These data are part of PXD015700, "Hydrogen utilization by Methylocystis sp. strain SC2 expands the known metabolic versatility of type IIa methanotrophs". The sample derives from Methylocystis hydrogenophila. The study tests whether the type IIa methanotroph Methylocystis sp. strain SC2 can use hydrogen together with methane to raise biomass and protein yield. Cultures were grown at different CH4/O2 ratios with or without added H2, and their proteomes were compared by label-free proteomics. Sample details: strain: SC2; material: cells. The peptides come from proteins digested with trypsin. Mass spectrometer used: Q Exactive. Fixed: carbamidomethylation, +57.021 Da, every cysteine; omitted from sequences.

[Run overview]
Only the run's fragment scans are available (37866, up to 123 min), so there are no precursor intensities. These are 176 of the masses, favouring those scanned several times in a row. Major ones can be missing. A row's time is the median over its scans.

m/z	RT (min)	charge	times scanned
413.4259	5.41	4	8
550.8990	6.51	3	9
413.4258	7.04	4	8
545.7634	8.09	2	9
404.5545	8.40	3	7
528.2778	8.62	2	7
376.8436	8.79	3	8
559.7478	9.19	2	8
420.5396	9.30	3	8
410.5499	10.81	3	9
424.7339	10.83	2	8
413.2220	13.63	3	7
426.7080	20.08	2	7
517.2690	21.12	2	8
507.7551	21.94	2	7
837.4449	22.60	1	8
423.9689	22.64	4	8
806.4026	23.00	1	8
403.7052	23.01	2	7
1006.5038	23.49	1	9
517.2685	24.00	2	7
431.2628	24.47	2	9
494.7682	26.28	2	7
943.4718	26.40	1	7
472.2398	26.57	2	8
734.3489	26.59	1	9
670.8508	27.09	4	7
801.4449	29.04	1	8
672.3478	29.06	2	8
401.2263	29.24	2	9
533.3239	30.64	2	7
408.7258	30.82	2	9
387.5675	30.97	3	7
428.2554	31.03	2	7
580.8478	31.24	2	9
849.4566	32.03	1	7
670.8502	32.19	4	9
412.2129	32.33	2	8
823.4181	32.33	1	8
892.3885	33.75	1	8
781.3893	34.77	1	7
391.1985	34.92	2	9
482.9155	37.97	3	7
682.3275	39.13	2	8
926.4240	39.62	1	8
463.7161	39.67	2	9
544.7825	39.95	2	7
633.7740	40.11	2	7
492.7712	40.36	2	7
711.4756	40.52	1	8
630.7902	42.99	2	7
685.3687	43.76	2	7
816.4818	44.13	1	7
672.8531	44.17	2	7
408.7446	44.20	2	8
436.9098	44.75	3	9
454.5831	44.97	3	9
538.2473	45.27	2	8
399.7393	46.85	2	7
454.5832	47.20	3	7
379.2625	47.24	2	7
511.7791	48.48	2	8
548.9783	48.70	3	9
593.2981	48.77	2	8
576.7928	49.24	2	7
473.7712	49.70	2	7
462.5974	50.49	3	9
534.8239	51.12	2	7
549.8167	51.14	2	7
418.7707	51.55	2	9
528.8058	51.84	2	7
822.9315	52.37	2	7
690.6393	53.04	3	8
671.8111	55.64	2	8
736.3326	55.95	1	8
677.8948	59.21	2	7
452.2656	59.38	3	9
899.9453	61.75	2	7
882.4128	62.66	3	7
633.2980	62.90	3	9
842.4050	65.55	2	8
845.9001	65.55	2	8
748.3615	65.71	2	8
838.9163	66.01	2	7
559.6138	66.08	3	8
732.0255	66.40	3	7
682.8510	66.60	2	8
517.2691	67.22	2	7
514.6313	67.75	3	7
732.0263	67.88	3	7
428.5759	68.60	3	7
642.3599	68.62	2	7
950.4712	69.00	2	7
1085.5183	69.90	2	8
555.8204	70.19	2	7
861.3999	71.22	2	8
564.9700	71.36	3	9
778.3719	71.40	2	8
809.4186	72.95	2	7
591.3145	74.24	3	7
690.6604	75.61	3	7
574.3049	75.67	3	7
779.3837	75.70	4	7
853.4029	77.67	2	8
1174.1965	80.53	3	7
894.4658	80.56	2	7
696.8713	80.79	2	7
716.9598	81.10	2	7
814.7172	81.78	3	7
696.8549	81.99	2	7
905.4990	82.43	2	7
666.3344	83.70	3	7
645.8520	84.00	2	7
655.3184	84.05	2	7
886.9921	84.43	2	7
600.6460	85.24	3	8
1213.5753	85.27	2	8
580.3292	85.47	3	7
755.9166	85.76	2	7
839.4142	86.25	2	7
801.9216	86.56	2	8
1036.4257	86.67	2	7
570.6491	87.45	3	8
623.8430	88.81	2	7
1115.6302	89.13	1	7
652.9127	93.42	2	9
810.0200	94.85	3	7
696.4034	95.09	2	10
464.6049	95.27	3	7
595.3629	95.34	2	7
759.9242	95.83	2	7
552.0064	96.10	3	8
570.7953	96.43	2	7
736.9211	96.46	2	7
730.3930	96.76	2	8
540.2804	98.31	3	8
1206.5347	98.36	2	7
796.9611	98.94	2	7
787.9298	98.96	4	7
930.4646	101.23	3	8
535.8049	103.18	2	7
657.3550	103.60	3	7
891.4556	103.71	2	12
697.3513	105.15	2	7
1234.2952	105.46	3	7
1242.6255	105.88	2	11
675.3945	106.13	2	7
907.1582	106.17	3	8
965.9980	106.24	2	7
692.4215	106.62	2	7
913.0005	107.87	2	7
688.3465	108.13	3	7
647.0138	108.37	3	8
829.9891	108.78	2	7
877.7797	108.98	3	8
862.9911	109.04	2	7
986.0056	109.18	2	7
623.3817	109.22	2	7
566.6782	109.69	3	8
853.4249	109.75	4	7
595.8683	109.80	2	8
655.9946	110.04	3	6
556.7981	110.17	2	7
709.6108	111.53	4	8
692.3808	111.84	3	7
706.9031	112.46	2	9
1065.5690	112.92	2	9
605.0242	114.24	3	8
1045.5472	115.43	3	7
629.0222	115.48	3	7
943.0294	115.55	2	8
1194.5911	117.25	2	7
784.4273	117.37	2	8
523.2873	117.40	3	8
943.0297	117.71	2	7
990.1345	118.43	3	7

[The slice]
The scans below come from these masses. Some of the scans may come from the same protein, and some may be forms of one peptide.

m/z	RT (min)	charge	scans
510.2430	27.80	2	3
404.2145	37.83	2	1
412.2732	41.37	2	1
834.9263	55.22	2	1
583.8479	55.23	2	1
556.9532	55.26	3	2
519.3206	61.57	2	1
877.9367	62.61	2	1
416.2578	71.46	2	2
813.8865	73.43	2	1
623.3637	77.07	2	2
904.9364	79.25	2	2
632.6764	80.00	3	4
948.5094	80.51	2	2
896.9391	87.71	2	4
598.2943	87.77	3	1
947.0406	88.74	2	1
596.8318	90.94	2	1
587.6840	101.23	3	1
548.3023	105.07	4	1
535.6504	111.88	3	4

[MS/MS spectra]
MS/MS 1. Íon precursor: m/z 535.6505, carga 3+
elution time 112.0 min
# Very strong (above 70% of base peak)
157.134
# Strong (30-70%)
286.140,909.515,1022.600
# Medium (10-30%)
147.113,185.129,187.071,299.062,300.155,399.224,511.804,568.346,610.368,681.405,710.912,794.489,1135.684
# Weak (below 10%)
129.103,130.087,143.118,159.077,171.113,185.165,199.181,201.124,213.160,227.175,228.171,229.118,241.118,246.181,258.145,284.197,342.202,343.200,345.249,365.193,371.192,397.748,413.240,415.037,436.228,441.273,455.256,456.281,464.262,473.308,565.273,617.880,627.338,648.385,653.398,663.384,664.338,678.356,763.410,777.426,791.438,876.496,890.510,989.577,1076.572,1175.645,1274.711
Best hit: ALDAVLLDLAHQVVK (99%)
Protein: Arginine biosynthesis bifunctional protein ArgJ (argJ, A0ABX6EEW3, Methylocystis rosea)
Fragment matches: [(129.103, "y1-H2O"), (130.087, "y1-NH3"), (143.118, "internal-AV-CO"), (147.113, "y1"), (157.134, "a2"), (159.077, "internal-DA-CO"), (171.113, "internal-AV"), (185.129, "b2"), (185.165, "internal-VL-CO"), (187.071, "internal-DA"), (199.181, "internal-LL-CO"), (201.124, "internal-LD-CO"), (213.160, "internal-VL"), (227.175, "internal-LL"), (228.171, "y2-H2O"), (229.118, "internal-LD"), (246.181, "y2"), (284.197, "internal-AVL"), (286.140, "internal-DAV"), (300.155, "b3"), (342.202, "internal-LLD"), (343.200, "a4"), (345.249, "y3"), (365.193, "internal-HQV"), (371.192, "b4"), (397.748, "y7²⁺"), (399.224, "internal-LDAV"), (413.240, "internal-LDLA"), (436.228, "internal-AHQV"), (441.273, "internal-VLLD"), (455.256, "y8²⁺"), (456.281, "y4-NH3"), (464.262, "internal-HQVV"), (473.308, "y4"), (511.804, "y9²⁺"), (568.346, "y10²⁺"), (610.368, "y5"), (617.880, "y11²⁺"), (653.398, "y12²⁺"), (681.405, "y6"), (710.912, "y13²⁺"), (794.489, "y7"), (909.515, "y8"), (1022.600, "y9"), (1135.684, "y10")]

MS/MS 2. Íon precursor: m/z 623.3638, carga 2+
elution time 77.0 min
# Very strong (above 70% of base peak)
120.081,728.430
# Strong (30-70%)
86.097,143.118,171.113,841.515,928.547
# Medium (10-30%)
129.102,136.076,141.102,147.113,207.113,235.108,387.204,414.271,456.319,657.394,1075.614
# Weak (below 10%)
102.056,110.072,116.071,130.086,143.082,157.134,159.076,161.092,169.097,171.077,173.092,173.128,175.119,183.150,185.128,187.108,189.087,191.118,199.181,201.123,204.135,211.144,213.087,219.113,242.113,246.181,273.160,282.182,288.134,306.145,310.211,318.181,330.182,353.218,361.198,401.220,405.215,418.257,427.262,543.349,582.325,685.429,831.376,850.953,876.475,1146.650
Best hit: VAFSIANSPLVK (99%)
Protein: Arginine biosynthesis bifunctional protein ArgJ (argJ, A0ABX6EEW3, Methylocystis rosea)
Fragment matches: [(86.097, "immonium L/I"), (120.081, "immonium F"), (129.102, "y1-H2O"), (130.086, "y1-NH3"), (143.118, "a2"), (147.113, "y1"), (157.134, "internal-IA-CO"), (171.113, "b2"), (173.128, "internal-SI-CO"), (183.150, "internal-PL-CO"), (185.128, "internal-IA"), (191.118, "internal-AF-CO"), (201.123, "internal-SI"), (207.113, "internal-FS-CO"), (211.144, "internal-PL"), (219.113, "internal-AF"), (235.108, "internal-FS"), (246.181, "y2"), (288.134, "internal-AFS-H2O"), (306.145, "internal-AFS"), (310.211, "internal-PLV"), (318.181, "b3"), (387.204, "b4-H2O"), (405.215, "b4"), (456.319, "y4"), (543.349, "y5"), (657.394, "y6"), (728.430, "y7"), (841.515, "y8"), (928.547, "y9"), (1075.614, "y10"), (1146.650, "y11")]

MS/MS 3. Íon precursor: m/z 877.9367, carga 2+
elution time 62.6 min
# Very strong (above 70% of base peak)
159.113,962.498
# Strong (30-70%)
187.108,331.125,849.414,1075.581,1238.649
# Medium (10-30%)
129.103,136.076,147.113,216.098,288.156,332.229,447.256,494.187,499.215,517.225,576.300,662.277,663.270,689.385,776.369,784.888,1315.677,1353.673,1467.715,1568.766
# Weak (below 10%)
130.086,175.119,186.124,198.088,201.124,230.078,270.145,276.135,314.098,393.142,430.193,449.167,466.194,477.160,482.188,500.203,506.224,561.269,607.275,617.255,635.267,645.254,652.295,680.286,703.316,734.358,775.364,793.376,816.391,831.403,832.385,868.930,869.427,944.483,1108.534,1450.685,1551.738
Best hit: SVTNDYIICLEDGKK (99%)
Protein: MucR family transcriptional regulator (F7D13_09130, A0ABX6EJI9, Methylocystis rosea)
Fragment matches: [(129.103, "y1-H2O"), (130.086, "y1-NH3"), (136.076, "immonium Y"), (147.113, "y1"), (159.113, "a2"), (186.124, "internal-GK"), (187.108, "b2"), (198.088, "internal-TN-H2O"), (201.124, "internal-VT"), (216.098, "internal-TN"), (230.078, "internal-ND"), (270.145, "b3-H2O"), (288.156, "b3"), (331.125, "internal-TND"), (332.229, "y3"), (393.142, "internal-NDY"), (430.193, "internal-VTND"), (447.256, "y4"), (494.187, "internal-TNDY"), (499.215, "b5-H2O"), (500.203, "b5-NH3"), (506.224, "internal-NDYI"), (517.225, "b5"), (576.300, "y5"), (652.295, "a6"), (662.277, "b6-H2O"), (680.286, "b6"), (689.385, "y6"), (734.358, "y12²⁺"), (775.364, "b7-H2O"), (776.369, "y13-NH3²⁺"), (784.888, "y13²⁺"), (793.376, "b7"), (831.403, "y7-H2O"), (832.385, "y7-NH3"), (849.414, "y7"), (868.930, "prec-H2O²⁺"), (869.427, "prec-NH3²⁺"), (944.483, "y8-H2O"), (962.498, "y8"), (1075.581, "y9"), (1238.649, "y10"), (1353.673, "y11"), (1450.685, "y12-NH3"), (1467.715, "y12"), (1551.738, "y13-NH3"), (1568.766, "y13")]

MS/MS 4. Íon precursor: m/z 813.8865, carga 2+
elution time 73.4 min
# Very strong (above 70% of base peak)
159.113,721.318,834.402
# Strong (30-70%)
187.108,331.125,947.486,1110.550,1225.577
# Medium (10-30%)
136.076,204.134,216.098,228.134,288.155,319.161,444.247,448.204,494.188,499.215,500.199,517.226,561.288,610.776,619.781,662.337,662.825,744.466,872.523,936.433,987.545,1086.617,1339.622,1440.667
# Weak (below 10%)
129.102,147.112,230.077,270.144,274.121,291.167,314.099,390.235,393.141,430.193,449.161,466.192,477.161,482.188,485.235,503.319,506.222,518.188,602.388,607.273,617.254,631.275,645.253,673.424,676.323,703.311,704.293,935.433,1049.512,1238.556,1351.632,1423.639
Relative to scan 3, this peptide measures about 128.10 Da lighter. Shared peaks include scan 3's b2, b3, b5 and y1. Shifted by that mass: scan 3's y3 to 204.134 (y2 here), y4 to 319.161 (y3 here), y5 to 448.204 (y4 here), y6 to 561.288 (y5 here), y7 to 721.318 (y6 here).
Best hit: SVTNDYIICLEDGK (99%)
Protein: MucR family transcriptional regulator (F7D13_09130, A0ABX6EJI9, Methylocystis rosea)
Fragment matches: [(129.102, "y1-H2O"), (136.076, "immonium Y"), (147.112, "y1"), (159.113, "a2"), (187.108, "b2"), (204.134, "y2"), (216.098, "internal-TN"), (230.077, "internal-ND"), (270.144, "b3-H2O"), (274.121, "internal-IC"), (288.155, "b3"), (319.161, "y3"), (331.125, "internal-TND"), (393.141, "internal-NDY"), (430.193, "y4-H2O"), (448.204, "y4"), (494.188, "internal-TNDY"), (499.215, "b5-H2O"), (500.199, "b5-NH3"), (506.222, "internal-NDYI"), (517.226, "b5"), (518.188, "internal-CLED"), (561.288, "y5"), (703.311, "y6-H2O"), (704.293, "y6-NH3"), (721.318, "y6"), (834.402, "y7"), (947.486, "y8"), (1110.550, "y9"), (1225.577, "y10"), (1339.622, "y11"), (1423.639, "b12"), (1440.667, "y12")]

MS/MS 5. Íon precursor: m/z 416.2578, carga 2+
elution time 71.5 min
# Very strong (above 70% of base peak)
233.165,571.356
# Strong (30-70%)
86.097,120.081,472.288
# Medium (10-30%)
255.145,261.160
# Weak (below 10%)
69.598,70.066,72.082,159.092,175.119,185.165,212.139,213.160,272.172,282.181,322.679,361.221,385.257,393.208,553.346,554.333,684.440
Best hit: FIVSLPR (99%)
Protein: DUF934 domain-containing protein (F7D13_14210, A0ABX6ENW2, Methylocystis rosea)
Fragment matches: [(70.066, "immonium P"), (72.082, "immonium V"), (86.097, "immonium L/I"), (120.081, "immonium F"), (175.119, "y1"), (185.165, "internal-IV-CO"), (213.160, "internal-IV"), (233.165, "a2"), (255.145, "y2-NH3"), (261.160, "b2"), (272.172, "y2"), (385.257, "y3"), (472.288, "y4"), (553.346, "y5-H2O"), (554.333, "y5-NH3"), (571.356, "y5"), (684.440, "y6")]

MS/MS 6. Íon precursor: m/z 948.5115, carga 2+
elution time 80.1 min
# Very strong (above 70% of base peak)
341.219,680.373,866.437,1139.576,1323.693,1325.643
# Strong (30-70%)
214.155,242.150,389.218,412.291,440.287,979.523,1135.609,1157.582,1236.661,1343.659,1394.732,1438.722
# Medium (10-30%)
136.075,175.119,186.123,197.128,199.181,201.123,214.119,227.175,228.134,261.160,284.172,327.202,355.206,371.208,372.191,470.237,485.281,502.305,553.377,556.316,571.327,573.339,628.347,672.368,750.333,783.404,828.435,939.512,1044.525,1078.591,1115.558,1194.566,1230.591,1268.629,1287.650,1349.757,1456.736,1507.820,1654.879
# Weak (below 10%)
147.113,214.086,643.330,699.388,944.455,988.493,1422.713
Best hit: QIFLASTGVIGEPLDAHK (99%)
Protein: Arginine biosynthesis bifunctional protein ArgJ (argJ, A0ABX6EEW3, Methylocystis rosea)
Fragment matches: [(147.113, "y1"), (214.155, "a2"), (242.150, "b2"), (261.160, "internal-IF"), (284.172, "y2"), (327.202, "internal-GVIG"), (355.206, "y3"), (371.208, "b3-H2O"), (372.191, "b3-NH3"), (389.218, "b3"), (470.237, "y4"), (485.281, "b4-NH3"), (502.305, "b4"), (556.316, "b5-NH3"), (573.339, "b5"), (680.373, "y6"), (866.437, "y8"), (939.512, "prec-H2O²⁺"), (979.523, "y9"), (1078.591, "y10"), (1135.609, "y11"), (1236.661, "y12"), (1323.693, "y13"), (1394.732, "y14"), (1507.820, "y15"), (1654.879, "y16")]

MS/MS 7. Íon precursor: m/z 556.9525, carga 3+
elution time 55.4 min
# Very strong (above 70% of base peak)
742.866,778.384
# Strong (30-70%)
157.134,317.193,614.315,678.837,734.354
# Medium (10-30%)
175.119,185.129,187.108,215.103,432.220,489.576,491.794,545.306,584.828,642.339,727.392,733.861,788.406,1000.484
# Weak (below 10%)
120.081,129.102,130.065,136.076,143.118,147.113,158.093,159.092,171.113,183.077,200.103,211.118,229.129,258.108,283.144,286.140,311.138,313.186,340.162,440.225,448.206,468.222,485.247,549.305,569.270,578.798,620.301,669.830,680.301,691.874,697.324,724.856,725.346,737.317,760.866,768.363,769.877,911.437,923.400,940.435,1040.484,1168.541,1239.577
Best hit: LAQEARPDGWLDAAR (99%)
Protein: Arginine biosynthesis bifunctional protein ArgJ (argJ, A0ABX6EEW3, Methylocystis rosea)
Fragment matches: [(157.134, "a2"), (158.093, "y1-NH3"), (159.092, "immonium W"), (175.119, "y1"), (185.129, "b2"), (200.103, "internal-AQ"), (229.129, "y2-NH3"), (258.108, "internal-QE"), (313.186, "b3"), (317.193, "y3"), (432.220, "y4"), (440.225, "internal-ARPD"), (485.247, "internal-QEAR"), (545.306, "y5"), (569.270, "internal-PDGWL"), (578.798, "y10²⁺"), (614.315, "y11²⁺"), (669.830, "y12-H2O²⁺"), (678.837, "y12²⁺"), (733.861, "y13-H2O²⁺"), (734.354, "y13-NH3²⁺"), (742.866, "y13²⁺"), (769.877, "y14-NH3²⁺"), (778.384, "y14²⁺"), (788.406, "y7"), (1000.484, "y9")]

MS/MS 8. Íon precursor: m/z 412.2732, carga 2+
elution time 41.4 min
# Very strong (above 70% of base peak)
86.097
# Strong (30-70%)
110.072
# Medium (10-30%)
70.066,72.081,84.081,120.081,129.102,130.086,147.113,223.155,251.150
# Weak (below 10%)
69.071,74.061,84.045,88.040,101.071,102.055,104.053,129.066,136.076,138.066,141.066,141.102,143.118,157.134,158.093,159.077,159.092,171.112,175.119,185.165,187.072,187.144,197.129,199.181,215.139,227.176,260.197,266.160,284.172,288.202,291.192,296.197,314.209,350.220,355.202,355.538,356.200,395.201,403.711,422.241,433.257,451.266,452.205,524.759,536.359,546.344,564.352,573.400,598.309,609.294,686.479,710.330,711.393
Best hit: HIVTLLK (99%)
Protein: ATP-binding protein (EHO51_19395, A0A3G8MAR5, Methylocystis rosea)
Fragment matches: [(72.081, "immonium V"), (74.061, "immonium T"), (84.081, "immonium K-NH3"), (86.097, "immonium L/I"), (110.072, "immonium H"), (129.102, "y1-H2O"), (130.086, "y1-NH3"), (147.113, "y1"), (187.144, "internal-TL-CO"), (197.129, "internal-TL-H2O"), (199.181, "internal-LL-CO"), (215.139, "internal-TL"), (223.155, "a2"), (227.176, "internal-LL"), (251.150, "b2"), (260.197, "y2"), (296.197, "internal-IVT-H2O"), (314.209, "internal-IVT"), (350.220, "b3"), (433.257, "b4-H2O"), (451.266, "b4"), (536.359, "a5"), (546.344, "b5-H2O"), (564.352, "b5"), (573.400, "y5"), (686.479, "y6")]

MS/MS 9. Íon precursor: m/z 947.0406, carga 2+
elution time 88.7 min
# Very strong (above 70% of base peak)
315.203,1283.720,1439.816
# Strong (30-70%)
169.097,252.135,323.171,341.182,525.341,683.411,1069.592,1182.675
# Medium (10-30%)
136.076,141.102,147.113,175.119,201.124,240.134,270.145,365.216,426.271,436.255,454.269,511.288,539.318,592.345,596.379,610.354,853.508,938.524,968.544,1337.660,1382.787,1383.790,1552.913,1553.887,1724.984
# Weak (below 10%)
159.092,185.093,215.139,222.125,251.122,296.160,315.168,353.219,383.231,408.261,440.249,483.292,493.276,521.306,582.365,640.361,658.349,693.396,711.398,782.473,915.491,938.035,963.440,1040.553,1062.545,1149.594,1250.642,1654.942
Best hit: APATLGVTLTDAVSAPLPAK (99%)
Protein: Adenylate/guanylate cyclase domain-containing protein (F7D13_15955, A0ABX6EM40, Methylocystis rosea)
Fragment matches: [(141.102, "a2"), (147.113, "y1"), (169.097, "b2"), (201.124, "y2-NH3"), (215.139, "internal-TL"), (222.125, "b3-H2O"), (240.134, "b3"), (252.135, "internal-PAT-H2O"), (270.145, "internal-PAT"), (315.203, "y3"), (323.171, "b4-H2O"), (341.182, "b4"), (383.231, "internal-PATL"), (426.271, "a5"), (436.255, "b5-H2O"), (440.249, "internal-PATLG"), (454.269, "b5"), (483.292, "a6"), (493.276, "b6-H2O"), (511.288, "b6"), (525.341, "y5"), (539.318, "internal-PATLGV"), (582.365, "a7"), (592.345, "b7-H2O"), (596.379, "y6"), (610.354, "b7"), (683.411, "y7"), (693.396, "b8-H2O"), (711.398, "b8"), (782.473, "y8"), (853.508, "y9"), (938.035, "prec-H2O²⁺"), (938.524, "prec-NH3²⁺"), (968.544, "y10"), (1040.553, "b11"), (1069.592, "y11"), (1182.675, "y12"), (1283.720, "y13"), (1382.787, "y14"), (1383.790, "y14 isotope"), (1439.816, "y15"), (1552.913, "y16"), (1724.984, "y18")]

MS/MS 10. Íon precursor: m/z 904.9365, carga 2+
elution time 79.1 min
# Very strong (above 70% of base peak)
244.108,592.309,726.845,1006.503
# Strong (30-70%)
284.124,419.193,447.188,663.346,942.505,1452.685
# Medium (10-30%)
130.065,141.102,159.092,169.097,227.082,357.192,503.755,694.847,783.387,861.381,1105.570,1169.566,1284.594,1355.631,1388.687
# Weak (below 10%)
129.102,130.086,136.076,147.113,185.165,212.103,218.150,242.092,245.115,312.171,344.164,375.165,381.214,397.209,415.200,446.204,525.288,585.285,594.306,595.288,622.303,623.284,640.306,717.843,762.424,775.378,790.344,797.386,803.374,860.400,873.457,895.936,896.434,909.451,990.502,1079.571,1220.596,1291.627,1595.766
Best hit: WGLPADYPM(+15.99)VAPNYAK (99%)
Protein: MucR family transcriptional regulator (F7D13_09130, A0ABX6EJI9, Methylocystis rosea)
Fragment matches: [(129.102, "y1-H2O"), (130.086, "y1-NH3"), (136.076, "immonium Y"), (141.102, "internal-PA-CO"), (147.113, "y1"), (159.092, "immonium W"), (169.097, "internal-PA"), (212.103, "internal-PN"), (218.150, "y2"), (244.108, "b2"), (284.124, "internal-PAD"), (344.164, "internal-PM(+15.99)V"), (357.192, "b3"), (375.165, "internal-PNY"), (381.214, "y3"), (397.209, "internal-LPAD"), (415.200, "internal-PM(+15.99)VA"), (446.204, "internal-APNY"), (447.188, "internal-PADY"), (503.755, "y9²⁺"), (525.288, "b5"), (585.285, "y10²⁺"), (592.309, "y5"), (622.303, "b6-H2O"), (640.306, "b6"), (663.346, "y6"), (694.847, "y13-CH4SO²⁺"), (717.843, "y13-H2O²⁺"), (726.845, "y13²⁺"), (775.378, "a7"), (783.387, "y14²⁺"), (803.374, "b7"), (895.936, "prec-H2O²⁺"), (896.434, "prec-H2O²⁺ isotope"), (909.451, "y8"), (942.505, "y9-CH4SO"), (1006.503, "y9"), (1105.570, "y10-CH4SO"), (1169.566, "y10"), (1220.596, "y11-CH4SO"), (1284.594, "y11"), (1291.627, "y12-CH4SO"), (1355.631, "y12"), (1388.687, "y13-CH4SO"), (1452.685, "y13")]

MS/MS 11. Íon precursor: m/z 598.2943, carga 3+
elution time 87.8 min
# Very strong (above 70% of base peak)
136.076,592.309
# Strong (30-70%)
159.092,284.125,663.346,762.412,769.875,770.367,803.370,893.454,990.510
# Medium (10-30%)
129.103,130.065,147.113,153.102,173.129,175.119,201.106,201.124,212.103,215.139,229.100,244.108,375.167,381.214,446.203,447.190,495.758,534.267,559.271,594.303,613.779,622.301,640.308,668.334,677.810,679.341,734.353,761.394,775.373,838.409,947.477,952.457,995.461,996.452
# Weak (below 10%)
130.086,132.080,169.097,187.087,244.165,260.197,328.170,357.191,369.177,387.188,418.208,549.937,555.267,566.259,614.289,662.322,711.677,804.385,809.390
Relative to scan 10, the neutral mass is about 16.00 Da lighter. The peaks in common include scan 10's b2, b3, b6, b7, y1, y3, y5 and y6. Moved by the same mass, divided by the ion's charge: scan 10's y8 to 893.454, y9 to 990.510, y9²⁺ to 495.758.
Best hit: WGLPADYPMVAPNYAK (99%)
Protein: MucR family transcriptional regulator (F7D13_09130, A0ABX6EJI9, Methylocystis rosea)
Fragment matches: [(129.103, "y1-H2O"), (130.086, "y1-NH3"), (136.076, "immonium Y"), (147.113, "y1"), (159.092, "immonium W"), (169.097, "internal-PA"), (201.106, "internal-PM-CO"), (201.124, "y2-NH3"), (212.103, "internal-PN"), (229.100, "internal-PM"), (244.108, "b2"), (284.125, "internal-PAD"), (328.170, "internal-PMV"), (357.191, "b3"), (375.167, "internal-PNY"), (381.214, "y3"), (446.203, "internal-APNY"), (447.190, "internal-PADY"), (495.758, "y9²⁺"), (592.309, "y5"), (622.301, "b6-H2O"), (640.308, "b6"), (663.346, "y6"), (762.412, "y7"), (775.373, "a7"), (803.370, "b7"), (893.454, "y8"), (990.510, "y9")]

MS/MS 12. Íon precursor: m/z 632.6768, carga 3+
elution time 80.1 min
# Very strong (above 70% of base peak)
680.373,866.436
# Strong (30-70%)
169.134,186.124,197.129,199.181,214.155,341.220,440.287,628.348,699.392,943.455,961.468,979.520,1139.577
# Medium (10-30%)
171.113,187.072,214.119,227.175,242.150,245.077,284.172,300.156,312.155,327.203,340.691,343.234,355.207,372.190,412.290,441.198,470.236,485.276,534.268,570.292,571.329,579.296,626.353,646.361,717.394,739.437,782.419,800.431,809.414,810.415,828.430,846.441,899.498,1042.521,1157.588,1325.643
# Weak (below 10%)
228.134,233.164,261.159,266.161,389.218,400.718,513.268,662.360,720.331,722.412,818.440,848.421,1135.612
Same neutral mass as scan 6, at another charge and at about the same time. The peaks in common include that scan's b3, y2, y3, y4, y6, y8, y9 and y11.
Best hit: QIFLASTGVIGEPLDAHK (99%)
Protein: Arginine biosynthesis bifunctional protein ArgJ (argJ, A0ABX6EEW3, Methylocystis rosea)
Fragment matches: [(214.155, "a2"), (242.150, "b2"), (266.161, "y2-H2O"), (284.172, "y2"), (300.156, "internal-IGE"), (327.203, "internal-GVIG"), (340.691, "y6²⁺"), (355.207, "y3"), (372.190, "b3-NH3"), (389.218, "b3"), (470.236, "y4"), (485.276, "b4-NH3"), (534.268, "internal-PLDAH"), (680.373, "y6"), (800.431, "b8-H2O"), (809.414, "y7"), (810.415, "y7 isotope"), (818.440, "b8"), (848.421, "y8-H2O"), (866.436, "y8"), (899.498, "b9-H2O"), (979.520, "y9"), (1135.612, "y11")]

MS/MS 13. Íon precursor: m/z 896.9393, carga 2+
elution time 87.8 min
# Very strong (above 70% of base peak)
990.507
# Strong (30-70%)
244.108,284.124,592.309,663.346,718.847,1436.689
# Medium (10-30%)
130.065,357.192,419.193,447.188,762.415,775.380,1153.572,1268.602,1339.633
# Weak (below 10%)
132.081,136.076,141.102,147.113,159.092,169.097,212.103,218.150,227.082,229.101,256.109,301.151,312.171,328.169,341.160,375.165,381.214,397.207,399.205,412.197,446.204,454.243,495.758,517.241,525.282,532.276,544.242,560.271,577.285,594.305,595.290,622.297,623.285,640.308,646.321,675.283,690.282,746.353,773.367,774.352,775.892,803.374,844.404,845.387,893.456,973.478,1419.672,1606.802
The same neutral mass as scan 11, in a different charge state and at about the same time. The peaks in common include that scan's y1, y3, y5, y6, y7, y8, y9 and y9²⁺.
Best hit: WGLPADYPMVAPNYAK (99%)
Protein: MucR family transcriptional regulator (F7D13_09130, A0ABX6EJI9, Methylocystis rosea)
Fragment matches: [(136.076, "immonium Y"), (141.102, "internal-PA-CO"), (147.113, "y1"), (159.092, "immonium W"), (169.097, "internal-PA"), (212.103, "internal-PN"), (218.150, "y2"), (229.101, "internal-PM"), (244.108, "b2"), (284.124, "internal-PAD"), (328.169, "internal-PMV"), (357.192, "b3"), (375.165, "internal-PNY"), (381.214, "y3"), (397.207, "internal-LPAD"), (399.205, "internal-PMVA"), (446.204, "internal-APNY"), (447.188, "internal-PADY"), (454.243, "b4"), (495.758, "y9²⁺"), (525.282, "b5"), (544.242, "internal-PADYP"), (577.285, "y10²⁺"), (592.309, "y5"), (622.297, "b6-H2O"), (640.308, "b6"), (646.321, "y6-NH3"), (663.346, "y6"), (675.283, "internal-PADYPM"), (718.847, "y13²⁺"), (762.415, "y7"), (775.380, "a7"), (803.374, "b7"), (893.456, "y8"), (973.478, "y9-NH3"), (990.507, "y9"), (1153.572, "y10"), (1268.602, "y11"), (1339.633, "y12"), (1419.672, "y13-NH3"), (1436.689, "y13"), (1606.802, "y15")]

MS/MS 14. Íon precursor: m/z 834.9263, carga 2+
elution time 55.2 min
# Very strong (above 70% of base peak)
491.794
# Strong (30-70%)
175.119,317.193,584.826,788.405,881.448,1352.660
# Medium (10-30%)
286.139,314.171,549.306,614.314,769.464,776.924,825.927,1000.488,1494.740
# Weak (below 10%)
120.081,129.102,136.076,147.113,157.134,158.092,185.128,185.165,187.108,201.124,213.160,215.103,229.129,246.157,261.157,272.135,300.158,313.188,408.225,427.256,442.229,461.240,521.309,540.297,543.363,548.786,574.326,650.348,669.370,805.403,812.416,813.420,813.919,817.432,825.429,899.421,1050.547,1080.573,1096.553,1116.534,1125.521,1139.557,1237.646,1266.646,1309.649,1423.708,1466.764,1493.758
Same neutral mass as scan 7, at another charge and at about the same time. The peaks in common include that scan's b2, b3, y1, y3, y7, y9 and y11²⁺.
Best hit: LAQEARPDGWLDAAR (99%)
Protein: Arginine biosynthesis bifunctional protein ArgJ (argJ, A0ABX6EEW3, Methylocystis rosea)
Fragment matches: [(157.134, "a2"), (158.092, "y1-NH3"), (175.119, "y1"), (185.128, "b2"), (229.129, "y2-NH3"), (246.157, "y2"), (300.158, "internal-LDA"), (313.188, "b3"), (317.193, "y3"), (442.229, "b4"), (614.314, "y11²⁺"), (669.370, "b6"), (788.405, "y7"), (825.927, "prec-H2O²⁺"), (881.448, "b8"), (1000.488, "y9"), (1139.557, "y10-NH3"), (1237.646, "b11"), (1352.660, "b12"), (1423.708, "b13"), (1494.740, "b14")]

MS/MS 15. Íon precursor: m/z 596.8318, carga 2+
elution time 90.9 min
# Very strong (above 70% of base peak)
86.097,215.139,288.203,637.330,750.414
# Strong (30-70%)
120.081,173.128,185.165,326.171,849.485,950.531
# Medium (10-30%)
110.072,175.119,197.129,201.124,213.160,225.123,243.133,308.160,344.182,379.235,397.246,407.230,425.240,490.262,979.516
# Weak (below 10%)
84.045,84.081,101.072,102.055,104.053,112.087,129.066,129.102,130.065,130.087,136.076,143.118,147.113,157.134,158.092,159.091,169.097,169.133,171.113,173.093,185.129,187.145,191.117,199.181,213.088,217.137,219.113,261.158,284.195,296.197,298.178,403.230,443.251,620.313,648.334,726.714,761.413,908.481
Best hit: ELTVLFSDLR (99%)
Protein: Adenylate/guanylate cyclase domain-containing protein (F7D13_15955, A0ABX6EM40, Methylocystis rosea)
Fragment matches: [(84.045, "immonium E-H2O"), (86.097, "immonium L/I"), (102.055, "a1"), (112.087, "immonium R-NH3"), (120.081, "immonium F"), (158.092, "y1-NH3"), (173.128, "internal-TV-CO"), (175.119, "y1"), (185.165, "internal-VL-CO"), (201.124, "internal-TV"), (213.160, "internal-VL"), (215.139, "a2"), (225.123, "b2-H2O"), (243.133, "b2"), (261.158, "internal-LF"), (288.203, "y2"), (326.171, "b3-H2O"), (344.182, "b3"), (403.230, "y3"), (443.251, "b4"), (490.262, "y4"), (637.330, "y5"), (750.414, "y6"), (849.485, "y7"), (950.531, "y8")]

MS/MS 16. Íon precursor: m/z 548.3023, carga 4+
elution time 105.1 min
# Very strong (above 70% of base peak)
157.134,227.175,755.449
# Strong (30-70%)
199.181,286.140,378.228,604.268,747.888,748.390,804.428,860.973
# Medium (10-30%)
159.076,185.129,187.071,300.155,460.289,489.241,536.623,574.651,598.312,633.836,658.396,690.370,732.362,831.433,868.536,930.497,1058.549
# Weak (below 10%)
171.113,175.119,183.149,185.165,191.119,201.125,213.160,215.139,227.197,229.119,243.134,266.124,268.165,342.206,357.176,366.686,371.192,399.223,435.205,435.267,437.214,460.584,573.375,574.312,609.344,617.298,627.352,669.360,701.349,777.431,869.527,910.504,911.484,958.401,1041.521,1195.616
Relative to scan 1, the neutral mass is about 585.25 Da heavier. Recurring here: that scan's b2, b3 and b4. Moved by the same mass: that scan's y1 to 732.362 (y7 here), y2 to 831.433 (y8 here), y3 to 930.497 (y9 here), y4 to 1058.549 (y10 here), y5 to 1195.616 (y11 here).
Best hit: ALDAVLLDLAHQVVKDGEGAR (99%)
Protein: Arginine biosynthesis bifunctional protein ArgJ (argJ, A0ABX6EEW3, Methylocystis rosea)
Fragment matches: [(157.134, "a2"), (159.076, "internal-DA-CO"), (171.113, "internal-AV"), (175.119, "y1"), (185.129, "b2"), (185.165, "internal-VL-CO"), (187.071, "internal-DA"), (199.181, "internal-LL-CO"), (201.125, "internal-LD-CO"), (213.160, "internal-VL"), (227.175, "internal-LL"), (229.119, "internal-LD"), (266.124, "internal-HQ"), (286.140, "internal-DAV"), (300.155, "b3"), (366.686, "y7²⁺"), (371.192, "b4"), (399.223, "internal-LDAV"), (437.214, "internal-DLAH"), (460.584, "y13³⁺"), (489.241, "y5"), (536.623, "y15³⁺"), (574.312, "y16³⁺"), (598.312, "y11²⁺"), (604.268, "y6"), (633.836, "y12²⁺"), (669.360, "y19³⁺"), (690.370, "y13²⁺"), (732.362, "y7"), (747.888, "y14²⁺"), (748.390, "y14²⁺ isotope"), (804.428, "y15²⁺"), (831.433, "y8"), (860.973, "y16²⁺"), (910.504, "y17²⁺"), (930.497, "y9"), (1041.521, "y10-NH3"), (1058.549, "y10"), (1195.616, "y11")]

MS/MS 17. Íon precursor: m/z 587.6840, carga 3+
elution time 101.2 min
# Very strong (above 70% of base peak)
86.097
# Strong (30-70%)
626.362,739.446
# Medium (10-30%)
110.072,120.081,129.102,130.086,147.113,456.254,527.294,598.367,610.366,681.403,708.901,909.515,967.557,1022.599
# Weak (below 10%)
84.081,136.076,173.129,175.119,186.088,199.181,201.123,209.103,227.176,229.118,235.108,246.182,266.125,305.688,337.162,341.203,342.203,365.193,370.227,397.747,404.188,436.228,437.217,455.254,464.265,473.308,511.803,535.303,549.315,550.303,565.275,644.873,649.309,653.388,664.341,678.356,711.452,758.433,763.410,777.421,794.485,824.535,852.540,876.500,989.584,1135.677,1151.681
Compared with scan 1, this peptide measures about 156.10 Da heavier. The peaks in common include that scan's y5, y6, y7, y7²⁺, y8, y9, y9²⁺ and y10. Shifted by that mass: that scan's b3 to 456.254 (b4 here), b4 to 527.294 (b5 here).
Best hit: RALDAVLLDLAHQVVK (99%)
Protein: Arginine biosynthesis bifunctional protein ArgJ (argJ, A0ABX6EEW3, Methylocystis rosea)
Fragment matches: [(84.081, "immonium K-NH3"), (86.097, "immonium L/I"), (110.072, "immonium H"), (129.102, "y1-H2O"), (130.086, "y1-NH3"), (147.113, "y1"), (173.129, "y3²⁺"), (199.181, "internal-LL-CO"), (201.123, "internal-LD-CO"), (209.103, "internal-AH"), (227.176, "internal-LL"), (229.118, "internal-LD"), (246.182, "y2"), (266.125, "internal-HQ"), (305.688, "y5²⁺"), (337.162, "internal-AHQ"), (341.203, "y6²⁺"), (342.203, "internal-LLD"), (365.193, "internal-HQV"), (370.227, "b7²⁺"), (397.747, "y7²⁺"), (436.228, "internal-AHQV"), (437.217, "internal-DLAH"), (456.254, "b4"), (464.265, "internal-HQVV"), (473.308, "y4"), (511.803, "y9²⁺"), (527.294, "b5"), (598.367, "a6"), (610.366, "y5"), (626.362, "b6"), (644.873, "b12²⁺"), (681.403, "y6"), (708.901, "b13²⁺"), (711.452, "a7"), (739.446, "b7"), (758.433, "b14²⁺"), (794.485, "y7"), (909.515, "y8"), (967.557, "b9"), (1022.599, "y9"), (1135.677, "y10"), (1151.681, "b11")]

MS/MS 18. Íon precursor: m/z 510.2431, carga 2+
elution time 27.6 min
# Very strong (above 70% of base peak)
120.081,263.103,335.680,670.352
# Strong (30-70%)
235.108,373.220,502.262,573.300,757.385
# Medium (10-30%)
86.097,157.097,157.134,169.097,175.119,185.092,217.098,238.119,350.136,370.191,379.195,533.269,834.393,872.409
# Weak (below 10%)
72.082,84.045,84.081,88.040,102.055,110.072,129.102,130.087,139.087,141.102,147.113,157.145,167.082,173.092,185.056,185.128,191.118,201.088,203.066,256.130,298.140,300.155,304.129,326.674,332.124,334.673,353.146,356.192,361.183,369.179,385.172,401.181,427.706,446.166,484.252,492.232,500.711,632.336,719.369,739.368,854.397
Best hit: AYDPEAPTR (50%); or AYDPAEPTR (45%)
These differ by one swap of neighbours.
Protein: Adenylate/guanylate cyclase domain-containing protein (F7D13_15955, A0ABX6EM40, Methylocystis rosea), if the peptide is right
Fragment matches (first sequence): [(84.045, "immonium E-H2O"), (88.040, "immonium D"), (102.055, "immonium E"), (175.119, "y1"), (217.098, "b2-H2O"), (235.108, "b2"), (298.140, "internal-PEA"), (326.674, "y6-H2O²⁺"), (332.124, "b3-H2O"), (335.680, "y6²⁺"), (350.136, "b3"), (356.192, "y3-NH3"), (373.220, "y3"), (573.300, "y5"), (670.352, "y6")]

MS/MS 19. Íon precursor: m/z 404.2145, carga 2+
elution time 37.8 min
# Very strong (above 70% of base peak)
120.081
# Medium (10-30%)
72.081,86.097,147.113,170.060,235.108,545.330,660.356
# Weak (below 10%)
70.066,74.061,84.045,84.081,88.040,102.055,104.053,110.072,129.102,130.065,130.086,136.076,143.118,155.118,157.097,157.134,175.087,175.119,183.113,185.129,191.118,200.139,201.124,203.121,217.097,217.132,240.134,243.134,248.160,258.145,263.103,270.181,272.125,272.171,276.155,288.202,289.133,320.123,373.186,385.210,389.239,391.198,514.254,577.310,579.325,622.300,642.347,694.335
Best hit: FDGVLEK (99%)
Protein: a variant or close relative of Arginine biosynthesis bifunctional protein ArgJ (argJ, A0ABX6EEW3, Methylocystis rosea)
Fragment matches: [(72.081, "immonium V"), (84.045, "immonium E-H2O"), (84.081, "immonium K-NH3"), (86.097, "immonium L/I"), (88.040, "immonium D"), (102.055, "immonium E"), (120.081, "immonium F"), (129.102, "y1-H2O"), (130.086, "y1-NH3"), (147.113, "y1"), (157.097, "internal-GV"), (235.108, "a2"), (243.134, "internal-LE"), (258.145, "y2-H2O"), (263.103, "b2"), (270.181, "internal-GVL"), (272.125, "internal-DGV"), (276.155, "y2"), (320.123, "b3"), (385.210, "internal-DGVL"), (389.239, "y3"), (545.330, "y5"), (642.347, "y6-H2O"), (660.356, "y6")]

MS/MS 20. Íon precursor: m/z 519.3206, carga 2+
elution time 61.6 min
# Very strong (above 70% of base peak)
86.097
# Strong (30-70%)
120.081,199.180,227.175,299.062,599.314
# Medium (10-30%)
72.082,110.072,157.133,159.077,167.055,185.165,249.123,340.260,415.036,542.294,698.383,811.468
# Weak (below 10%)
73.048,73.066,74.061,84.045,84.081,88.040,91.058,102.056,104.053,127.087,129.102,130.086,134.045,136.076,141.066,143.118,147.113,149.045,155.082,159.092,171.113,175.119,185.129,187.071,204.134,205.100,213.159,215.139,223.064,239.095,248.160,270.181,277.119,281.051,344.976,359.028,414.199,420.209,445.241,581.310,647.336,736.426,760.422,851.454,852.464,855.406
Best hit: LLLVGPPGSGK (99%)
Protein: ATP-binding protein (EHO51_19395, A0A3G8MAR5, Methylocystis rosea)
Fragment matches: [(72.082, "immonium V"), (84.081, "immonium K-NH3"), (86.097, "immonium L/I"), (127.087, "internal-GP-CO"), (129.102, "y1-H2O"), (130.086, "y1-NH3"), (147.113, "y1"), (155.082, "internal-GP"), (185.165, "internal-LV-CO"), (199.180, "a2"), (204.134, "y2"), (213.159, "internal-LV"), (227.175, "b2"), (270.181, "internal-LVG"), (340.260, "b3"), (445.241, "y5"), (542.294, "y6"), (581.310, "y7-H2O"), (599.314, "y7"), (698.383, "y8"), (811.468, "y9")]

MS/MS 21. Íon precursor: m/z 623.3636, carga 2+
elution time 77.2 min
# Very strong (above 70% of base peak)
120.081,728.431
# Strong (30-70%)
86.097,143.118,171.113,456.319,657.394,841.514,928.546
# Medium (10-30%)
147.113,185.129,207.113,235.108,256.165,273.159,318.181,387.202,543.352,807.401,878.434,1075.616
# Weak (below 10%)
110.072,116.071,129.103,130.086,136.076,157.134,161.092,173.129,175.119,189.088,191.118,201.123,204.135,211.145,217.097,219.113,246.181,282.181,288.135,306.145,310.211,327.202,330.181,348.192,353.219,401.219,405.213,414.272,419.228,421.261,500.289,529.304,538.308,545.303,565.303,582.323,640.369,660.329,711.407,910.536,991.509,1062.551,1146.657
Same precursor as scan 2 and at about the same time. Shared peaks include that scan's y4, y5, y6, y7, y8, y9, y10 and y11.
Best hit: VAFSIANSPLVK (99%)
Protein: Arginine biosynthesis bifunctional protein ArgJ (argJ, A0ABX6EEW3, Methylocystis rosea)
Fragment matches: [(86.097, "immonium L/I"), (120.081, "immonium F"), (129.103, "y1-H2O"), (130.086, "y1-NH3"), (143.118, "a2"), (147.113, "y1"), (157.134, "internal-IA-CO"), (171.113, "b2"), (173.129, "internal-SI-CO"), (185.129, "internal-IA"), (191.118, "internal-AF-CO"), (201.123, "internal-SI"), (207.113, "internal-FS-CO"), (211.145, "internal-PL"), (217.097, "internal-FS-H2O"), (219.113, "internal-AF"), (235.108, "internal-FS"), (246.181, "y2"), (288.135, "internal-AFS-H2O"), (306.145, "internal-AFS"), (310.211, "internal-PLV"), (318.181, "b3"), (330.181, "internal-FSI-H2O"), (348.192, "internal-FSI"), (387.202, "b4-H2O"), (405.213, "b4"), (419.228, "internal-AFSI"), (421.261, "y8²⁺"), (456.319, "y4"), (500.289, "b5-H2O"), (529.304, "y10-H2O²⁺"), (538.308, "y10²⁺"), (543.352, "y5"), (640.369, "y6-NH3"), (657.394, "y6"), (711.407, "y7-NH3"), (728.431, "y7"), (841.514, "y8"), (910.536, "y9-H2O"), (928.546, "y9"), (1075.616, "y10"), (1146.657, "y11")]

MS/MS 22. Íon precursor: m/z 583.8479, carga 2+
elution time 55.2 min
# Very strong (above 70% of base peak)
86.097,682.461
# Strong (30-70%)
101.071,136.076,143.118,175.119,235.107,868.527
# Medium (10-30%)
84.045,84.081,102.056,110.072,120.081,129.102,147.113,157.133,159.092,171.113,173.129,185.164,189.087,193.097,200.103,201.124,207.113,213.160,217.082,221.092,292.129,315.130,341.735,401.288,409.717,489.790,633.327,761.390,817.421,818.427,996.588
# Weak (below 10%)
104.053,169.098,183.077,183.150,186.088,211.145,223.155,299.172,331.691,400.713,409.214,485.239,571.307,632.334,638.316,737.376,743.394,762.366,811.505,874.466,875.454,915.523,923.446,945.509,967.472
Best hit: VAQGEPAIIIR (99%)
Protein: Adenylate/guanylate cyclase domain-containing protein (F7D13_15955, A0ABX6EM40, Methylocystis rosea)
Fragment matches: [(84.045, "immonium E-H2O"), (86.097, "immonium L/I"), (101.071, "immonium Q"), (102.056, "immonium E"), (143.118, "a2"), (171.113, "b2"), (175.119, "y1"), (299.172, "b3"), (315.130, "internal-QGE"), (341.735, "y6²⁺"), (401.288, "y3"), (485.239, "b5"), (489.790, "y9-H2O²⁺"), (682.461, "y6"), (811.505, "y7"), (868.527, "y8"), (996.588, "y9")]

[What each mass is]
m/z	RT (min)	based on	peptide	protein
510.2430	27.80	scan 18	AYDPEAPTR (only a guess)	Adenylate/guanylate cyclase domain-containing protein (A0ABX6EM40), if the peptide is right
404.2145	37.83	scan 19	FDGVLEK	a variant or close relative of argJ
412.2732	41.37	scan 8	HIVTLLK	ATP-binding protein (A0A3G8MAR5)
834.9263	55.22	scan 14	LAQEARPDGWLDAAR	argJ
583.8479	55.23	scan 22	VAQGEPAIIIR	Adenylate/guanylate cyclase domain-containing protein (A0ABX6EM40)
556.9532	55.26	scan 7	LAQEARPDGWLDAAR	argJ
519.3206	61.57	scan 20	LLLVGPPGSGK	ATP-binding protein (A0A3G8MAR5)
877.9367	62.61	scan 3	SVTNDYIICLEDGKK	MucR family transcriptional regulator (A0ABX6EJI9)
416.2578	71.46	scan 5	FIVSLPR	DUF934 domain-containing protein (A0ABX6ENW2)
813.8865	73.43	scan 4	SVTNDYIICLEDGK	MucR family transcriptional regulator (A0ABX6EJI9)
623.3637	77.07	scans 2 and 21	VAFSIANSPLVK	argJ
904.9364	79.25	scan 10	WGLPADYPM(+15.99)VAPNYAK	MucR family transcriptional regulator (A0ABX6EJI9)
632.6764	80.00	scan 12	QIFLASTGVIGEPLDAHK	argJ
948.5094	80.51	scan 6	QIFLASTGVIGEPLDAHK	argJ
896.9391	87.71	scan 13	WGLPADYPMVAPNYAK	MucR family transcriptional regulator (A0ABX6EJI9)
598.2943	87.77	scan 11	WGLPADYPMVAPNYAK	MucR family transcriptional regulator (A0ABX6EJI9)
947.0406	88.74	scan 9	APATLGVTLTDAVSAPLPAK	Adenylate/guanylate cyclase domain-containing protein (A0ABX6EM40)
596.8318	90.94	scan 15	ELTVLFSDLR	Adenylate/guanylate cyclase domain-containing protein (A0ABX6EM40)
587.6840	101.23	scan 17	RALDAVLLDLAHQVVK	argJ
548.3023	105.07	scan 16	ALDAVLLDLAHQVVKDGEGAR	argJ
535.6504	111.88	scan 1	ALDAVLLDLAHQVVK	argJ

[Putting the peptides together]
- Scans 1, 2, 6, 7, 12, 14, 16, 17, 19 and 21: 7 peptides of Arginine biosynthesis bifunctional protein ArgJ (argJ, A0ABX6EEW3, Methylocystis rosea) or of its close relatives.
- Scans 3, 4, 10, 11 and 13: 3 peptides of MucR family transcriptional regulator (F7D13_09130, A0ABX6EJI9, Methylocystis rosea). These scans cover residues 63-77 and 100-115 of its 135 residues.
- Scans 8 and 20: 2 peptides of ATP-binding protein (EHO51_19395, A0A3G8MAR5, Methylocystis rosea). These scans cover residues 6-12 and 125-135 of its 328 residues.
- Scans 9, 15 and 22: 3 peptides of Adenylate/guanylate cyclase domain-containing protein (F7D13_15955, A0ABX6EM40, Methylocystis rosea). These scans cover residues 144-163, 234-244 and 472-481 of its 738 residues. Scan 18 may belong here too.